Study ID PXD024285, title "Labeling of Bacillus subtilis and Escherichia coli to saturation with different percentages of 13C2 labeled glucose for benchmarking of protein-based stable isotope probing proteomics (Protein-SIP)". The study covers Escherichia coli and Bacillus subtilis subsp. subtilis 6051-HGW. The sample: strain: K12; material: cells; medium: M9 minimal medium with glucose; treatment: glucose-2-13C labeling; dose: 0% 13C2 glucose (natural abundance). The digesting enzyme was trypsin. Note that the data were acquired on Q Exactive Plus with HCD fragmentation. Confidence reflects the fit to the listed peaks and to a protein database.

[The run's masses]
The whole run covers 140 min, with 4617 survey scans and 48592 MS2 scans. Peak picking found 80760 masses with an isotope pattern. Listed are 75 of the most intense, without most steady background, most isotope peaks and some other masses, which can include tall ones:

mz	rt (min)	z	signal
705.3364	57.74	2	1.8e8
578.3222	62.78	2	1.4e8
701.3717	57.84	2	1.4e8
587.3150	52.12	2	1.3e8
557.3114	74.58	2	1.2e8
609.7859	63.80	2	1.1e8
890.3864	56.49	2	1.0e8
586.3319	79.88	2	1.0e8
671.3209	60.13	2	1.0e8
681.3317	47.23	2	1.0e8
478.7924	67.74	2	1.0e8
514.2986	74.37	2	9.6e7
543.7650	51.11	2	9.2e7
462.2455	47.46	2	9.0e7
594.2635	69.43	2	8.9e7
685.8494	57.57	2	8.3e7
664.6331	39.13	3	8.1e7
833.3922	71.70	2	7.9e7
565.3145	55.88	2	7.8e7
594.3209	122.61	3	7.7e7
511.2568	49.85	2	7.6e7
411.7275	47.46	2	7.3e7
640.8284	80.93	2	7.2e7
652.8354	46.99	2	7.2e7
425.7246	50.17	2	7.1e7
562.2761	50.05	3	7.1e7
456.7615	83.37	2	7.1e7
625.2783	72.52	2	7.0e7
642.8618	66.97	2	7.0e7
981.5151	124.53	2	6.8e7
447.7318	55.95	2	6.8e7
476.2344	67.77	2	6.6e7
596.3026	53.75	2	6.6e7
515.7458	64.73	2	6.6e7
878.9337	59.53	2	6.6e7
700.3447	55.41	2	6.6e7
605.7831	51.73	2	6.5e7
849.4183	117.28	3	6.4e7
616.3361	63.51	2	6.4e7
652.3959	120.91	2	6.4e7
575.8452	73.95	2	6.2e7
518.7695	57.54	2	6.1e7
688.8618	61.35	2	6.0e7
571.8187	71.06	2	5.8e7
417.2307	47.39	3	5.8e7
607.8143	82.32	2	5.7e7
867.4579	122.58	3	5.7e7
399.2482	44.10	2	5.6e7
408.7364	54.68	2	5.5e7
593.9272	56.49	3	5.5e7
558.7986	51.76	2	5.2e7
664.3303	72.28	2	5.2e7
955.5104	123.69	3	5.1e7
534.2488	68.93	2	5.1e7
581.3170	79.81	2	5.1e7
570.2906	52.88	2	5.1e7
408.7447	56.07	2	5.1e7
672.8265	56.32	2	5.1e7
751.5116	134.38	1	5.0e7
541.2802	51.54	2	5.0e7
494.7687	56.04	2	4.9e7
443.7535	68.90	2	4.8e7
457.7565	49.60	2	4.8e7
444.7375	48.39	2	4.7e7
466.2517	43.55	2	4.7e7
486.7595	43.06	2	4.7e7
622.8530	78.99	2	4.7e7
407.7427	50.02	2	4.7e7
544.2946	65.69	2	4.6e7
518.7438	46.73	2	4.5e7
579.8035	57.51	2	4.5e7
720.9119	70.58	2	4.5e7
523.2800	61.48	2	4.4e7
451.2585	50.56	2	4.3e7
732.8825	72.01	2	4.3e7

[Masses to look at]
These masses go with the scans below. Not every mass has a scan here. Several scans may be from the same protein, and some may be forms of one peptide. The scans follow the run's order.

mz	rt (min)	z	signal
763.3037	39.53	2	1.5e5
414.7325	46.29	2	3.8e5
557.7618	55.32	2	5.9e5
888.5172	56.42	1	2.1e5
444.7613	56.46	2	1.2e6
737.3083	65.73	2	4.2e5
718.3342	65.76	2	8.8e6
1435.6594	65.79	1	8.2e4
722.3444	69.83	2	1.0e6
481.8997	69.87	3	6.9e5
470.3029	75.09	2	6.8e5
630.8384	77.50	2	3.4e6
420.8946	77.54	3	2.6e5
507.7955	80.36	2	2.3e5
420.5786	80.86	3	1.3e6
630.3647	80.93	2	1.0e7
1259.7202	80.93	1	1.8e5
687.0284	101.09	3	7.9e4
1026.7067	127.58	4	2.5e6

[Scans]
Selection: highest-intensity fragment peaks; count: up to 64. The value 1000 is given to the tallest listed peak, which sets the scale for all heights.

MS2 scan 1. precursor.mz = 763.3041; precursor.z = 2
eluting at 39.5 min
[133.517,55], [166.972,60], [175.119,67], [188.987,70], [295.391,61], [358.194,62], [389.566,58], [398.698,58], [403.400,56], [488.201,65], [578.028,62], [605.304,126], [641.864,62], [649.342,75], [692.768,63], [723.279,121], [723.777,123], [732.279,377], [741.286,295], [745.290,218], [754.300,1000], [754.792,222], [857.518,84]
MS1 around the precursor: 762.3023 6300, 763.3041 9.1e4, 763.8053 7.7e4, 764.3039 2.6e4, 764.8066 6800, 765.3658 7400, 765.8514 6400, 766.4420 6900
Peak labels: no assignments
Leading candidate: none found

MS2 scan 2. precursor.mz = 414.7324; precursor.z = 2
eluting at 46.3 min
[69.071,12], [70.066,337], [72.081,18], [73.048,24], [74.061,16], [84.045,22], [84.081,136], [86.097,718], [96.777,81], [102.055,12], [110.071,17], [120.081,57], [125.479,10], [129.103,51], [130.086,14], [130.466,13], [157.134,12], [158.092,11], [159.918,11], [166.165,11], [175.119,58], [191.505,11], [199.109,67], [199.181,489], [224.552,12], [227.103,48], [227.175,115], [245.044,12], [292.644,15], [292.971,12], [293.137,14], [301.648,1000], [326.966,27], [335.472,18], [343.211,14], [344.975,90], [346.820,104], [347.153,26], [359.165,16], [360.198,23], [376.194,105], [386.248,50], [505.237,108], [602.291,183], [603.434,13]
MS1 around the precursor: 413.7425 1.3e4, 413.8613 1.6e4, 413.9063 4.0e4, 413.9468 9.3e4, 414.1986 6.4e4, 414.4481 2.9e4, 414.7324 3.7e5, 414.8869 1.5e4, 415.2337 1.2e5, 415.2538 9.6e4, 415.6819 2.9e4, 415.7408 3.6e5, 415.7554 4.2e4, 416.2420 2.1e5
Peak labels:
  175.119 y1
  376.194 y3
  505.237 y4
  602.291 y5
  301.648 y5^2
  227.175 b2
  158.092 y1-17
  359.165 y3-17
  292.644 y5-18^2
  293.137 y5-17^2
  199.181 a2
  199.109 PE-28 internal
  227.103 PE internal
  70.066 immonium P
  84.045 immonium E-18
  86.097 immonium L/I
  102.055 immonium E
Leading candidate: LLPENSR
Estimated confidence: 95%
Source protein: Nicotinate-nucleotide pyrophosphorylase [carboxylating] (nadC, P30011)

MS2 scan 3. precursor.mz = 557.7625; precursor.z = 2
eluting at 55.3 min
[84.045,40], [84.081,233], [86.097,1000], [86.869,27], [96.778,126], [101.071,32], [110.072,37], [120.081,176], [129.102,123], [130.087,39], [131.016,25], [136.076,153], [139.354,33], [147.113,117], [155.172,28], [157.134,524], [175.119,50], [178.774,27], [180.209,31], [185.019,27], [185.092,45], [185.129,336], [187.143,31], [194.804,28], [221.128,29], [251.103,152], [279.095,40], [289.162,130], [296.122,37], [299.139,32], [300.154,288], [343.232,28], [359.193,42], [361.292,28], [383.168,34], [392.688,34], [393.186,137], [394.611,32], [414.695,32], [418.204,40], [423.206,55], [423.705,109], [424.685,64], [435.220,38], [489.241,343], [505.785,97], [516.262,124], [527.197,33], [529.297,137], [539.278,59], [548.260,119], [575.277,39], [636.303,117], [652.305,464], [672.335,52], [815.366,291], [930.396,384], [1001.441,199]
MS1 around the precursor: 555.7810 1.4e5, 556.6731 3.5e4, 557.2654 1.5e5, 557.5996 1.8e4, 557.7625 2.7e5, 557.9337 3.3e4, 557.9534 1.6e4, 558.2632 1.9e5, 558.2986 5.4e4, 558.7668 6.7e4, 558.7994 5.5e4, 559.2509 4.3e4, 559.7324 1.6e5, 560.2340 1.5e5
Peak labels:
  175.119 y1
  289.162 y2
  418.204 y3
  489.241 y4
  652.305 y5
  815.366 y6
  930.396 y7
  1001.441 y8
  185.129 b2
  300.154 b3
  157.134 a2
  251.103 DY-28 internal
  279.095 DY internal
  84.045 immonium E-18
  86.097 immonium L/I
  136.076 immonium Y
Leading candidate: LADYYAENR
Estimated confidence: 99%
Source protein: [Ribosomal protein uS5]-alanine N-acetyltransferase (rimJ, P0A949)

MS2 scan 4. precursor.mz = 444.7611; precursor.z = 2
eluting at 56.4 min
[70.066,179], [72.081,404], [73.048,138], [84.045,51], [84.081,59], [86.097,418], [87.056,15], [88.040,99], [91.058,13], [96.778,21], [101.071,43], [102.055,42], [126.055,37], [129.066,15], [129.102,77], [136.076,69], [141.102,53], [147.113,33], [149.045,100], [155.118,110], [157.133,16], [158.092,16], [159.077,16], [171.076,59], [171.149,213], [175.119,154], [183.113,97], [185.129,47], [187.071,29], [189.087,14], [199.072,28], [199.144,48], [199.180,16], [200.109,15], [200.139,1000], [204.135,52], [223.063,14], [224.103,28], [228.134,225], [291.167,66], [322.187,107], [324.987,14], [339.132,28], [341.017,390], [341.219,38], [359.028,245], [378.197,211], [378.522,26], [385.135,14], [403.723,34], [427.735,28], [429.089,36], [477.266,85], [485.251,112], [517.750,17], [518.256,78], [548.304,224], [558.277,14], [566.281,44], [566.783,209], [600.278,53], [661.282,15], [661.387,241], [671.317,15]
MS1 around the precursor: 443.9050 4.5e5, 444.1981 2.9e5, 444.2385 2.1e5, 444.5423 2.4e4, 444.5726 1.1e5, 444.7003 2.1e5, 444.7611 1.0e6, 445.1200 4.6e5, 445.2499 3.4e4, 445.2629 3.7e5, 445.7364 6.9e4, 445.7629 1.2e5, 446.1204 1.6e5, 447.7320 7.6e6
Peak labels:
  147.113 y1
  204.135 y2
  291.167 y3
  378.197 y4
  477.266 y5
  548.304 y6
  661.387 y7
  228.134 b2
  341.219 b3
  129.102 y1-18
  87.056 a1
  200.139 a2
  157.133 IA-28 internal
  185.129 IA internal
  72.081 immonium V
  84.081 immonium K-17
  86.097 immonium L/I
Leading candidate: NIIAVSSGK
Estimated confidence: 99%
Source protein: Iron-sulfur cluster carrier protein (mrp, P0AF08)

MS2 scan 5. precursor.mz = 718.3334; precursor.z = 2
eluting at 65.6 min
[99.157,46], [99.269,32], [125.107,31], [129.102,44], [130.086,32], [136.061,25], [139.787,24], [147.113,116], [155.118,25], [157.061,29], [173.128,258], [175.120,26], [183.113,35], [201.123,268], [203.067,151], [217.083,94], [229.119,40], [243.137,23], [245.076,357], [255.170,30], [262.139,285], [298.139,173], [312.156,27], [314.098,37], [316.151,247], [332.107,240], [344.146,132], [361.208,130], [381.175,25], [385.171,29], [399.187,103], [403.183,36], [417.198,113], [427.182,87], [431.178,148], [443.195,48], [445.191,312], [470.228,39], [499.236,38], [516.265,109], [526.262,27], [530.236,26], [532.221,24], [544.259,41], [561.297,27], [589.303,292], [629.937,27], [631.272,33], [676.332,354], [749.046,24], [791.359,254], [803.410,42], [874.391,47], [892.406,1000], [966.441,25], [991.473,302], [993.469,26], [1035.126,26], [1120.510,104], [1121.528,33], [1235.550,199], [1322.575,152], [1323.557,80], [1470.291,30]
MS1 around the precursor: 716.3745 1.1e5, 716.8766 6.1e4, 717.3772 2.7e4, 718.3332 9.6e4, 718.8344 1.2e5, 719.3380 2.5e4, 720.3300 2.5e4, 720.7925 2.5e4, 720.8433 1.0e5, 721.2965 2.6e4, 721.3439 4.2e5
Peak labels:
  147.113 y1
  262.139 y2
  361.208 y3
  589.303 y5
  676.332 y6
  791.359 y7
  892.406 y8
  991.473 y9
  1120.510 y10
  1235.550 y11
  1322.575 y12
  201.123 b2
  316.151 b3
  445.191 b4
  544.259 b5
  129.102 y1-18
  130.086 y1-17
  874.391 y8-18
  183.113 b2-18
  298.139 b3-18
  427.182 b4-18
  173.128 a2
  417.198 a4
  516.265 a5
  203.067 SD internal
  217.083 TD internal
  229.119 EV internal
  245.076 DE internal
  314.098 SDE-18 internal
  332.107 SDE internal
  344.146 DEV internal
  403.183 VTDS internal
  431.178 SDEV internal
  443.195 PMVD internal
Leading candidate: LSDEVTDSPMVDK
Estimated confidence: 99%
Source protein: MltA-interacting protein (mipA, P0A908)

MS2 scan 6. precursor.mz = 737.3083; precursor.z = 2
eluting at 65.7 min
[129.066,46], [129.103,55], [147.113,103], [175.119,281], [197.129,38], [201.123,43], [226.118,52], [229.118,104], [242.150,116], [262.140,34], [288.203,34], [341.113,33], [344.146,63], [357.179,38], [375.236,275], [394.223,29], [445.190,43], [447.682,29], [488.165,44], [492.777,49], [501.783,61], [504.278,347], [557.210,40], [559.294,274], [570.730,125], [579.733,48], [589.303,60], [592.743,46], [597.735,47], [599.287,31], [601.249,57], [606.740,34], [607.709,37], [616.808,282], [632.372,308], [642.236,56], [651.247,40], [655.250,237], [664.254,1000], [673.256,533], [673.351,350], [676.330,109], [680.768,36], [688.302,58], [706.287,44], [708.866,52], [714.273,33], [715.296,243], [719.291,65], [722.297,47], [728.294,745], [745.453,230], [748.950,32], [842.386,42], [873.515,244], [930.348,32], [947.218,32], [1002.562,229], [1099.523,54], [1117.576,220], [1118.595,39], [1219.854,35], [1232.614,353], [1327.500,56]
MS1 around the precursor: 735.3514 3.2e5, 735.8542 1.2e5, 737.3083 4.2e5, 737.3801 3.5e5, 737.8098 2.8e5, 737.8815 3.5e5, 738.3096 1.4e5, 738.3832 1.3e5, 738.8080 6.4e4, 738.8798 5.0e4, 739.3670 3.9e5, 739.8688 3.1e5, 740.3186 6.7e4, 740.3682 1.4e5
Relative to scan 5, the neutral mass is about 37.95 Da heavier. The peaks in common include scan 5's b2, b4, y1, y2, y5 and y6. Shifted by that mass: that scan's y8 to 930.348.
Peak labels:
  147.113 y1
  262.140 y2
  589.303 y5
  676.330 y6
  930.348 y8
  579.733 y10^2
  680.768 y12^2
  201.123 b2
  445.190 b4
  1327.500 b12
  129.103 y1-18
  570.730 y10-18^2
  728.294 precursor-18^2
Leading candidate: LSDEVTDSPMVDK + a calcium ion in place of two protons (+37.947 Da) (site open)
Estimated confidence: 75%
Source protein: MltA-interacting protein (mipA, P0A908), if the peptide is right

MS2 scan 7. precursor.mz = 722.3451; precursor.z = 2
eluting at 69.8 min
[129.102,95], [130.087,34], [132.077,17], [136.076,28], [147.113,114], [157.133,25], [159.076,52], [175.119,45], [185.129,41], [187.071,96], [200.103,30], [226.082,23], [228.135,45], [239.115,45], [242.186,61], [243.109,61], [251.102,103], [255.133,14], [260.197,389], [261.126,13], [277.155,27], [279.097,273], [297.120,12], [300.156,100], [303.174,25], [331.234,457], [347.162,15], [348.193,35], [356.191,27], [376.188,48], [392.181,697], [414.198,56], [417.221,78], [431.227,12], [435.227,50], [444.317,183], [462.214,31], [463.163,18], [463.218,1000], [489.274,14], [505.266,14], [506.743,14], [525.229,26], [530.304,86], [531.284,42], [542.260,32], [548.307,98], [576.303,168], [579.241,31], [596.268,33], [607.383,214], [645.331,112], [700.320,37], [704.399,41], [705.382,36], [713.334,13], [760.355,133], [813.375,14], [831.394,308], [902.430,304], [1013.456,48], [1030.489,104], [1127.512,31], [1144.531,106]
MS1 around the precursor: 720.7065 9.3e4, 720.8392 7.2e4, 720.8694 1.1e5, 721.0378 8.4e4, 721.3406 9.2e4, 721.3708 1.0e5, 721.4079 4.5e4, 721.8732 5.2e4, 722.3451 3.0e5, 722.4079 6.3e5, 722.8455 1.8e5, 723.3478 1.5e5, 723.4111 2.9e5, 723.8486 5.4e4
Peak labels:
  175.119 y1
  303.174 y2
  417.221 y3
  530.304 y4
  645.331 y5
  760.355 y6
  831.394 y7
  902.430 y8
  1030.489 y9
  1144.531 y10
  187.071 b2
  300.156 b3
  414.198 b4
  542.260 b5
  1013.456 y9-17
  506.743 y9-18^2
  1127.512 y10-17
  525.229 b5-17
  596.268 b6-17
  159.076 a2
  713.334 precursor-18^2
  356.191 LNQ internal
Leading candidate: DALNQAADDLNQR
Estimated confidence: 99%
Source protein: Cell division protein ZapA (zapA, P0ADS4)

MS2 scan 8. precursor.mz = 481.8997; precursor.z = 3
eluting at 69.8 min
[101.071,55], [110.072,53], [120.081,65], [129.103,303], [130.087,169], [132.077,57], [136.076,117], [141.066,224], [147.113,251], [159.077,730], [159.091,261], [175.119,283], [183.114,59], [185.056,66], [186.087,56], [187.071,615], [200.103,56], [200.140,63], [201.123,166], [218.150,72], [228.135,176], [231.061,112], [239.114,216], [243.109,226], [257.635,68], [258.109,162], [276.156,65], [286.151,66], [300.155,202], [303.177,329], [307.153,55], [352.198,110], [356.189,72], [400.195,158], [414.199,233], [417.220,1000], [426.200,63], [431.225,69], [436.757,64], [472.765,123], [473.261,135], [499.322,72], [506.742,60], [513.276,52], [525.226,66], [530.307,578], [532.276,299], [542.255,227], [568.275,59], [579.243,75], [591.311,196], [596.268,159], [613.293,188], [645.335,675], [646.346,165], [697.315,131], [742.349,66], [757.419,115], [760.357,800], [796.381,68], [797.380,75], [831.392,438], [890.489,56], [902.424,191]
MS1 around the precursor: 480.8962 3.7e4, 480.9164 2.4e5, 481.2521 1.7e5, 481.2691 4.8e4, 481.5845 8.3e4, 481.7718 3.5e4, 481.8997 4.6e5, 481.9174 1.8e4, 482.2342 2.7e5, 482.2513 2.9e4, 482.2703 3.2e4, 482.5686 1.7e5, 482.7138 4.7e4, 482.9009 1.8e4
The same neutral mass as scan 7, at another charge and at about the same time. The peaks in common include scan 7's y1, y2, y3, y4, y5, y6, y7 and y8.
Peak labels:
  175.119 y1
  303.177 y2
  417.220 y3
  530.307 y4
  645.335 y5
  760.357 y6
  831.392 y7
  902.424 y8
  187.071 b2
  300.155 b3
  414.199 b4
  542.255 b5
  613.293 b6
  286.151 y2-17
  400.195 y3-17
  513.276 y4-17
  742.349 y6-18
  506.742 y9-18^2
  525.226 b5-17
  596.268 b6-17
  159.077 a2
  200.103 QA internal
  200.140 LN-28 internal
  228.135 LN internal
  231.061 DD internal
  243.109 NQ internal
  258.109 AAD internal
  356.189 LNQ internal
  101.071 immonium Q
Leading candidate: DALNQAADDLNQR
Estimated confidence: 99%
Source protein: Cell division protein ZapA (zapA, P0ADS4)

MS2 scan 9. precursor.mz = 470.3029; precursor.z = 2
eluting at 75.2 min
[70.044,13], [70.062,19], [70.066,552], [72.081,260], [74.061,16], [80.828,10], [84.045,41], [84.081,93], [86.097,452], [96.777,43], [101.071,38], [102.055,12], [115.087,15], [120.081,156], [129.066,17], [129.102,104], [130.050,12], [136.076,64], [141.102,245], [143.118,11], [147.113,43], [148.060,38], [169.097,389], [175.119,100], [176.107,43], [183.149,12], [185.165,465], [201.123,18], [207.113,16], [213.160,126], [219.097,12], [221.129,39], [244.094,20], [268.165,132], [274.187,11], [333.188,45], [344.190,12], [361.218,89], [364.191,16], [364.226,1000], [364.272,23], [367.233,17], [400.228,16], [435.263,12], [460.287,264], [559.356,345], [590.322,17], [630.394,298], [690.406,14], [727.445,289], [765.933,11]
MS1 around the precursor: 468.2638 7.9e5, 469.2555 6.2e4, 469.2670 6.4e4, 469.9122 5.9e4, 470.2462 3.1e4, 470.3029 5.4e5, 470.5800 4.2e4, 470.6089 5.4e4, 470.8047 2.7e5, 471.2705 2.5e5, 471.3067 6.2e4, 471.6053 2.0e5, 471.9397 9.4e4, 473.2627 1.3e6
Peak labels:
  175.119 y1
  274.187 y2
  361.218 y3
  460.287 y4
  559.356 y5
  630.394 y6
  727.445 y7
  364.226 y7^2
  213.160 b2
  344.190 y3-17
  185.165 a2
  141.102 PA-28 internal
  169.097 PA internal
  268.165 PAV internal
  367.233 PAVV internal
  70.066 immonium P
  72.081 immonium V
  86.097 immonium L/I
Leading candidate: VLPAVVSVR
Estimated confidence: 99%
Source protein: Periplasmic pH-dependent serine endoprotease DegQ (degQ, P39099)

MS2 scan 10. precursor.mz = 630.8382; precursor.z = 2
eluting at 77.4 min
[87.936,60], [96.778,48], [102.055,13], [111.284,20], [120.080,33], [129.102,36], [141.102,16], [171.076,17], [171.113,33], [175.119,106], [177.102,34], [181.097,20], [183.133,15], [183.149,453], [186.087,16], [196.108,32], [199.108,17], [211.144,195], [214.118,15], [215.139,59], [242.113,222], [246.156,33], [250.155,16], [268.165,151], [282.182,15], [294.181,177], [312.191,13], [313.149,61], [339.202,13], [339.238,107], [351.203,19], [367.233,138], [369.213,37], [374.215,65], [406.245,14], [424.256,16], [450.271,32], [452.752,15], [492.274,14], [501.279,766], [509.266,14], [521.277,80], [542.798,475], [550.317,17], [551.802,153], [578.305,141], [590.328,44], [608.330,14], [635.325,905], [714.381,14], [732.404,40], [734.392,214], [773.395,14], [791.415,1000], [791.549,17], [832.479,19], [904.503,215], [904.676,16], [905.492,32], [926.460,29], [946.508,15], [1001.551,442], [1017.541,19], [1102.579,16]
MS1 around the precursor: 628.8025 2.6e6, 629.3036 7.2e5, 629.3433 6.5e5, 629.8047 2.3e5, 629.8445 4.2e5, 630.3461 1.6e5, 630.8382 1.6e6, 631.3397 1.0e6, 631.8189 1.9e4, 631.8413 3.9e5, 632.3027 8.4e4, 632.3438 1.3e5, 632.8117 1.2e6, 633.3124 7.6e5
Peak labels:
  175.119 y1
  246.156 y2
  374.215 y4
  521.277 y5
  578.305 y6
  635.325 y7
  734.392 y8
  791.415 y9
  904.503 y10
  452.752 y10^2
  1001.551 y11
  501.279 y11^2
  551.802 y12^2
  542.798 y12-18^2
  242.113 b3-18
  509.266 b6-18
  926.460 b11-18
  171.113 LG internal
  181.097 TP-18 internal
  183.149 PL-28 internal
  199.108 TP internal
  211.144 PL internal
  214.118 GVG internal
  268.165 PLG internal
  294.181 TPL-18 internal
  312.191 TPL internal
  367.233 PLGV internal
  369.213 TPLG internal
  424.256 PLGVG internal
  120.080 immonium F
Leading candidate: ASTPLGVGGFGAAR
Estimated confidence: 99%
Source protein: 3-oxoacyl-[acyl-carrier-protein] synthase 2 (fabF, P0AAI7)

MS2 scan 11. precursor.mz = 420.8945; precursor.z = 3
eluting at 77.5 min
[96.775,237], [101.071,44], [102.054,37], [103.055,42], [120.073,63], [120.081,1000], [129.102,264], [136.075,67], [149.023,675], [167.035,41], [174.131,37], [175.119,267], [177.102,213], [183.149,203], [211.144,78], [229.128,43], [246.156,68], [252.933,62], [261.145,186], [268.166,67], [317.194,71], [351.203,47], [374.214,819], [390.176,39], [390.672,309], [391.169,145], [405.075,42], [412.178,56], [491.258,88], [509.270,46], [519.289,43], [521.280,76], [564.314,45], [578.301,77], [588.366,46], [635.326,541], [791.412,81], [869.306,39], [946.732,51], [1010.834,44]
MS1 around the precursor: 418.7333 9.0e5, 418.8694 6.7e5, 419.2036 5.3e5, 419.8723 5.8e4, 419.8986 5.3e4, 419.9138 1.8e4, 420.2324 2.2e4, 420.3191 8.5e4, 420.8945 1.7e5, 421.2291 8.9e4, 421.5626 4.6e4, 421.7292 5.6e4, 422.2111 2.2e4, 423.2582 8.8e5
The same neutral mass as scan 10, in a different charge state and at about the same time. The peaks in common include scan 10's y1, y2, y4, y5, y6, y7 and y9.
Peak labels:
  175.119 y1
  246.156 y2
  317.194 y3
  374.214 y4
  521.280 y5
  261.145 y5^2
  578.301 y6
  635.326 y7
  791.412 y9
  229.128 y2-17
  509.270 b6-18
  183.149 PL-28 internal
  211.144 PL internal
  268.166 PLG internal
  120.081 immonium F
Leading candidate: ASTPLGVGGFGAAR
Estimated confidence: 99%
Source protein: 3-oxoacyl-[acyl-carrier-protein] synthase 2 (fabF, P0AAI7)

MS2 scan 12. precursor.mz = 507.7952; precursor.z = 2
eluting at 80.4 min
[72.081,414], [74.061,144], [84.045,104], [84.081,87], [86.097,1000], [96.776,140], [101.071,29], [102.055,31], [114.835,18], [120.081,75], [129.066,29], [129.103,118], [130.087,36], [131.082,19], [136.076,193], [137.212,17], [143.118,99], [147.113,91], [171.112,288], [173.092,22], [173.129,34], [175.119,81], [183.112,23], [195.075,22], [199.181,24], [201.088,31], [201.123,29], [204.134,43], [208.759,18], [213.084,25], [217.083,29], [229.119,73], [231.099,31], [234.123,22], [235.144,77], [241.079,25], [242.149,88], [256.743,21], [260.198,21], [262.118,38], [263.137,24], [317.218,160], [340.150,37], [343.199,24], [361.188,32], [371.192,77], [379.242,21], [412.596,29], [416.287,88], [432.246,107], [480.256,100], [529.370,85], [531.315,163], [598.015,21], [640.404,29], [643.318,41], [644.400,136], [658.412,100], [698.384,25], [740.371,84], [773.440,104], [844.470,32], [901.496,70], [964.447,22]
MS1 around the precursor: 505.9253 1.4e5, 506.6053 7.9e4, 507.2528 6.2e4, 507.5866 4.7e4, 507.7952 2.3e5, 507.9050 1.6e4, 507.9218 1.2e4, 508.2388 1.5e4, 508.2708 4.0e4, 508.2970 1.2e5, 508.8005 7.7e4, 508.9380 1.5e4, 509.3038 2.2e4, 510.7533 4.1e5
Peak labels:
  147.113 y1
  204.134 y2
  317.218 y3
  432.246 y4
  531.315 y5
  644.400 y6
  773.440 y7
  844.470 y8
  901.496 y9
  171.112 b2
  242.149 b3
  371.192 b4
  129.103 y1-18
  130.087 y1-17
  143.118 a2
  343.199 a4
  101.071 GA-28 internal
  129.066 GA internal
  173.092 AE-28 internal
  201.088 AE internal
  201.123 DL-28 internal
  229.119 DL internal
  72.081 immonium V
  84.045 immonium E-18
  84.081 immonium K-17
  86.097 immonium L/I
  102.055 immonium E
Leading candidate: LGAEIVDLGK
Estimated confidence: 99%
Source protein: Dual-action ribosomal maturation protein DarP (darP, P0A8X1)

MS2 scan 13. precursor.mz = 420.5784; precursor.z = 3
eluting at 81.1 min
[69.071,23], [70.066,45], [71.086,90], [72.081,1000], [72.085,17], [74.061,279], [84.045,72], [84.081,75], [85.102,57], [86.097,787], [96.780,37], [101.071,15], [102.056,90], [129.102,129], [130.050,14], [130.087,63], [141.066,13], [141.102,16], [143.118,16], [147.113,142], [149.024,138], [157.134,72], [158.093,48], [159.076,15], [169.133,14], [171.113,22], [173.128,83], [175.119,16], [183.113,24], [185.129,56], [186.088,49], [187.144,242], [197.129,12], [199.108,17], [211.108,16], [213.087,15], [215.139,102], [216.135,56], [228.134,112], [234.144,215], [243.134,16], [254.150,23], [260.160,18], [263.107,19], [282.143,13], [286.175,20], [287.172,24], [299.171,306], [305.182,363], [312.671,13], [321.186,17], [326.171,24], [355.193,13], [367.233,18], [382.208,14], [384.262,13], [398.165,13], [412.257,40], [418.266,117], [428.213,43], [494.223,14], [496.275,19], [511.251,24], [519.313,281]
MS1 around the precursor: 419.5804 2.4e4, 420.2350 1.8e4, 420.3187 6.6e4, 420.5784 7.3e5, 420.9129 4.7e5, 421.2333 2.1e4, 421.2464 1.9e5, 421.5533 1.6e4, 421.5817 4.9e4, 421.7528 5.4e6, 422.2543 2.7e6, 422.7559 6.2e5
Peak labels:
  147.113 y1
  74.061 y1^2
  234.144 y2
  305.182 y3
  418.266 y4
  519.313 y5
  260.160 y5^2
  228.134 b2
  299.171 b3
  412.257 b4
  129.102 y1-18
  130.087 y1-17
  216.135 y2-18
  287.172 y3-18
  211.108 b2-17
  282.143 b3-17
  384.262 a4
  141.066 AS-18 internal
  157.134 AL-28 internal
  158.093 NA-28 internal
  159.076 AS internal
  185.129 AL internal
  186.088 NA internal
  187.144 TI-28 internal
  197.129 TI-18 internal
  215.139 TI internal
  243.134 LE internal
  286.175 TIA internal
  428.213 NALE internal
  72.081 immonium V
  84.045 immonium E-18
  84.081 immonium K-17
  86.097 immonium L/I
  102.056 immonium E
Leading candidate: INALETVTIASK
Estimated confidence: 99%
Source protein: Large ribosomal subunit protein bL9 (rplI, P0A7R3)

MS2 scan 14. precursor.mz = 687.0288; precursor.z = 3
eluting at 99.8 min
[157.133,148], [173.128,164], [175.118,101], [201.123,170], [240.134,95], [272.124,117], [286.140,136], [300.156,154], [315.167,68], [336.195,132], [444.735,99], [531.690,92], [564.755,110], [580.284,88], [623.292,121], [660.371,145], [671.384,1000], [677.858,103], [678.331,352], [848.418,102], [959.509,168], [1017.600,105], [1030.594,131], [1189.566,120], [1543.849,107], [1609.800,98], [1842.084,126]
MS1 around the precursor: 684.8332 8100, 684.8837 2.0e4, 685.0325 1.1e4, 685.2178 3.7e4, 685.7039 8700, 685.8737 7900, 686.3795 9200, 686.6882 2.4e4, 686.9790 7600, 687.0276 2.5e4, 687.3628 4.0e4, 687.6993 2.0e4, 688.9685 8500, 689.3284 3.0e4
Peak labels: no assignments
Leading candidate: no peptide assigned

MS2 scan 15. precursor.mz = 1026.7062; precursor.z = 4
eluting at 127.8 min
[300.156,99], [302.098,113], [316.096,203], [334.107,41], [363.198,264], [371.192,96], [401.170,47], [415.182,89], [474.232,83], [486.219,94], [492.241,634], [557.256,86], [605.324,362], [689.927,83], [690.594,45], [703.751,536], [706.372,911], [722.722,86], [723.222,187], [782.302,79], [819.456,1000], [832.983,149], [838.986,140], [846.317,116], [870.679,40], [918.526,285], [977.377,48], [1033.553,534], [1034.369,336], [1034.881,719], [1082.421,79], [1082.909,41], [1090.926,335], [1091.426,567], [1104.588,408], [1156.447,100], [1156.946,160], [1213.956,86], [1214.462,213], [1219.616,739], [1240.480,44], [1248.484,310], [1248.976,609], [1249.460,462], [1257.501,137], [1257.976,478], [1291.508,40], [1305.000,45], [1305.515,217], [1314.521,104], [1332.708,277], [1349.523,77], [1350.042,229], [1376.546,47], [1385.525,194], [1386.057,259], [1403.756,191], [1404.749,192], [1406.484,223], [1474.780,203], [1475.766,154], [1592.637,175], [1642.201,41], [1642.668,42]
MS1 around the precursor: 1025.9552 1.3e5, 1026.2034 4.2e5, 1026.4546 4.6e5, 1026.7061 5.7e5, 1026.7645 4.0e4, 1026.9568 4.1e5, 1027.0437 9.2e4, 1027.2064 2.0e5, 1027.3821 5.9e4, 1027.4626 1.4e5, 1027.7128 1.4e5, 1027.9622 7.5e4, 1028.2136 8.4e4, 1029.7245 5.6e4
Peak labels: no assignments
Leading candidate: no confident match
A peptide near this m/z would explain some peaks: DDTQIHTHMC[Carbamidomethyl]YC[Carbamidomethyl]EFNDIMDSIAALDADVITIETSR, charge 4, m/z 1025.95; its peaks: y3 363.198, y4 492.241, y5 605.324, y6 706.372, y7 819.456, y8 918.526, y9 1033.553, y10 1104.588, y11 1219.616, y12 1332.708, y14 1474.780

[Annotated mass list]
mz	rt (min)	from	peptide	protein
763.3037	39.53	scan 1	unassigned	-
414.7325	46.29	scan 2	LLPENSR	nadC
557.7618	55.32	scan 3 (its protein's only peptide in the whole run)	LADYYAENR	rimJ (rests on one peptide)
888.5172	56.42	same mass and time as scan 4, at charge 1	NIIAVSSGK	mrp
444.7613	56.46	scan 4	NIIAVSSGK	mrp
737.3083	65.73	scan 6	LSDEVTDSPMVDK plus a calcium ion in place of two protons (+37.947 Da), site not determined (uncertain)	mipA, if the peptide is right
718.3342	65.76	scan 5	LSDEVTDSPMVDK	mipA
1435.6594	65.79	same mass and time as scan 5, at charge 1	LSDEVTDSPMVDK	mipA
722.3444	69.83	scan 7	DALNQAADDLNQR	zapA
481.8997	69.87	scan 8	DALNQAADDLNQR	zapA
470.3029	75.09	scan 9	VLPAVVSVR	degQ
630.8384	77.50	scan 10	ASTPLGVGGFGAAR	fabF
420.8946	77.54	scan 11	ASTPLGVGGFGAAR	fabF
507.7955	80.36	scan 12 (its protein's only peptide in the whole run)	LGAEIVDLGK	darP (rests on one peptide)
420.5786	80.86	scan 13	INALETVTIASK	rplI
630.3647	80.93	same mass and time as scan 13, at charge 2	INALETVTIASK	rplI
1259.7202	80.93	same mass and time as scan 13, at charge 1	INALETVTIASK	rplI
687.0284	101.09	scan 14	unassigned	-
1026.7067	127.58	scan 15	unassigned	-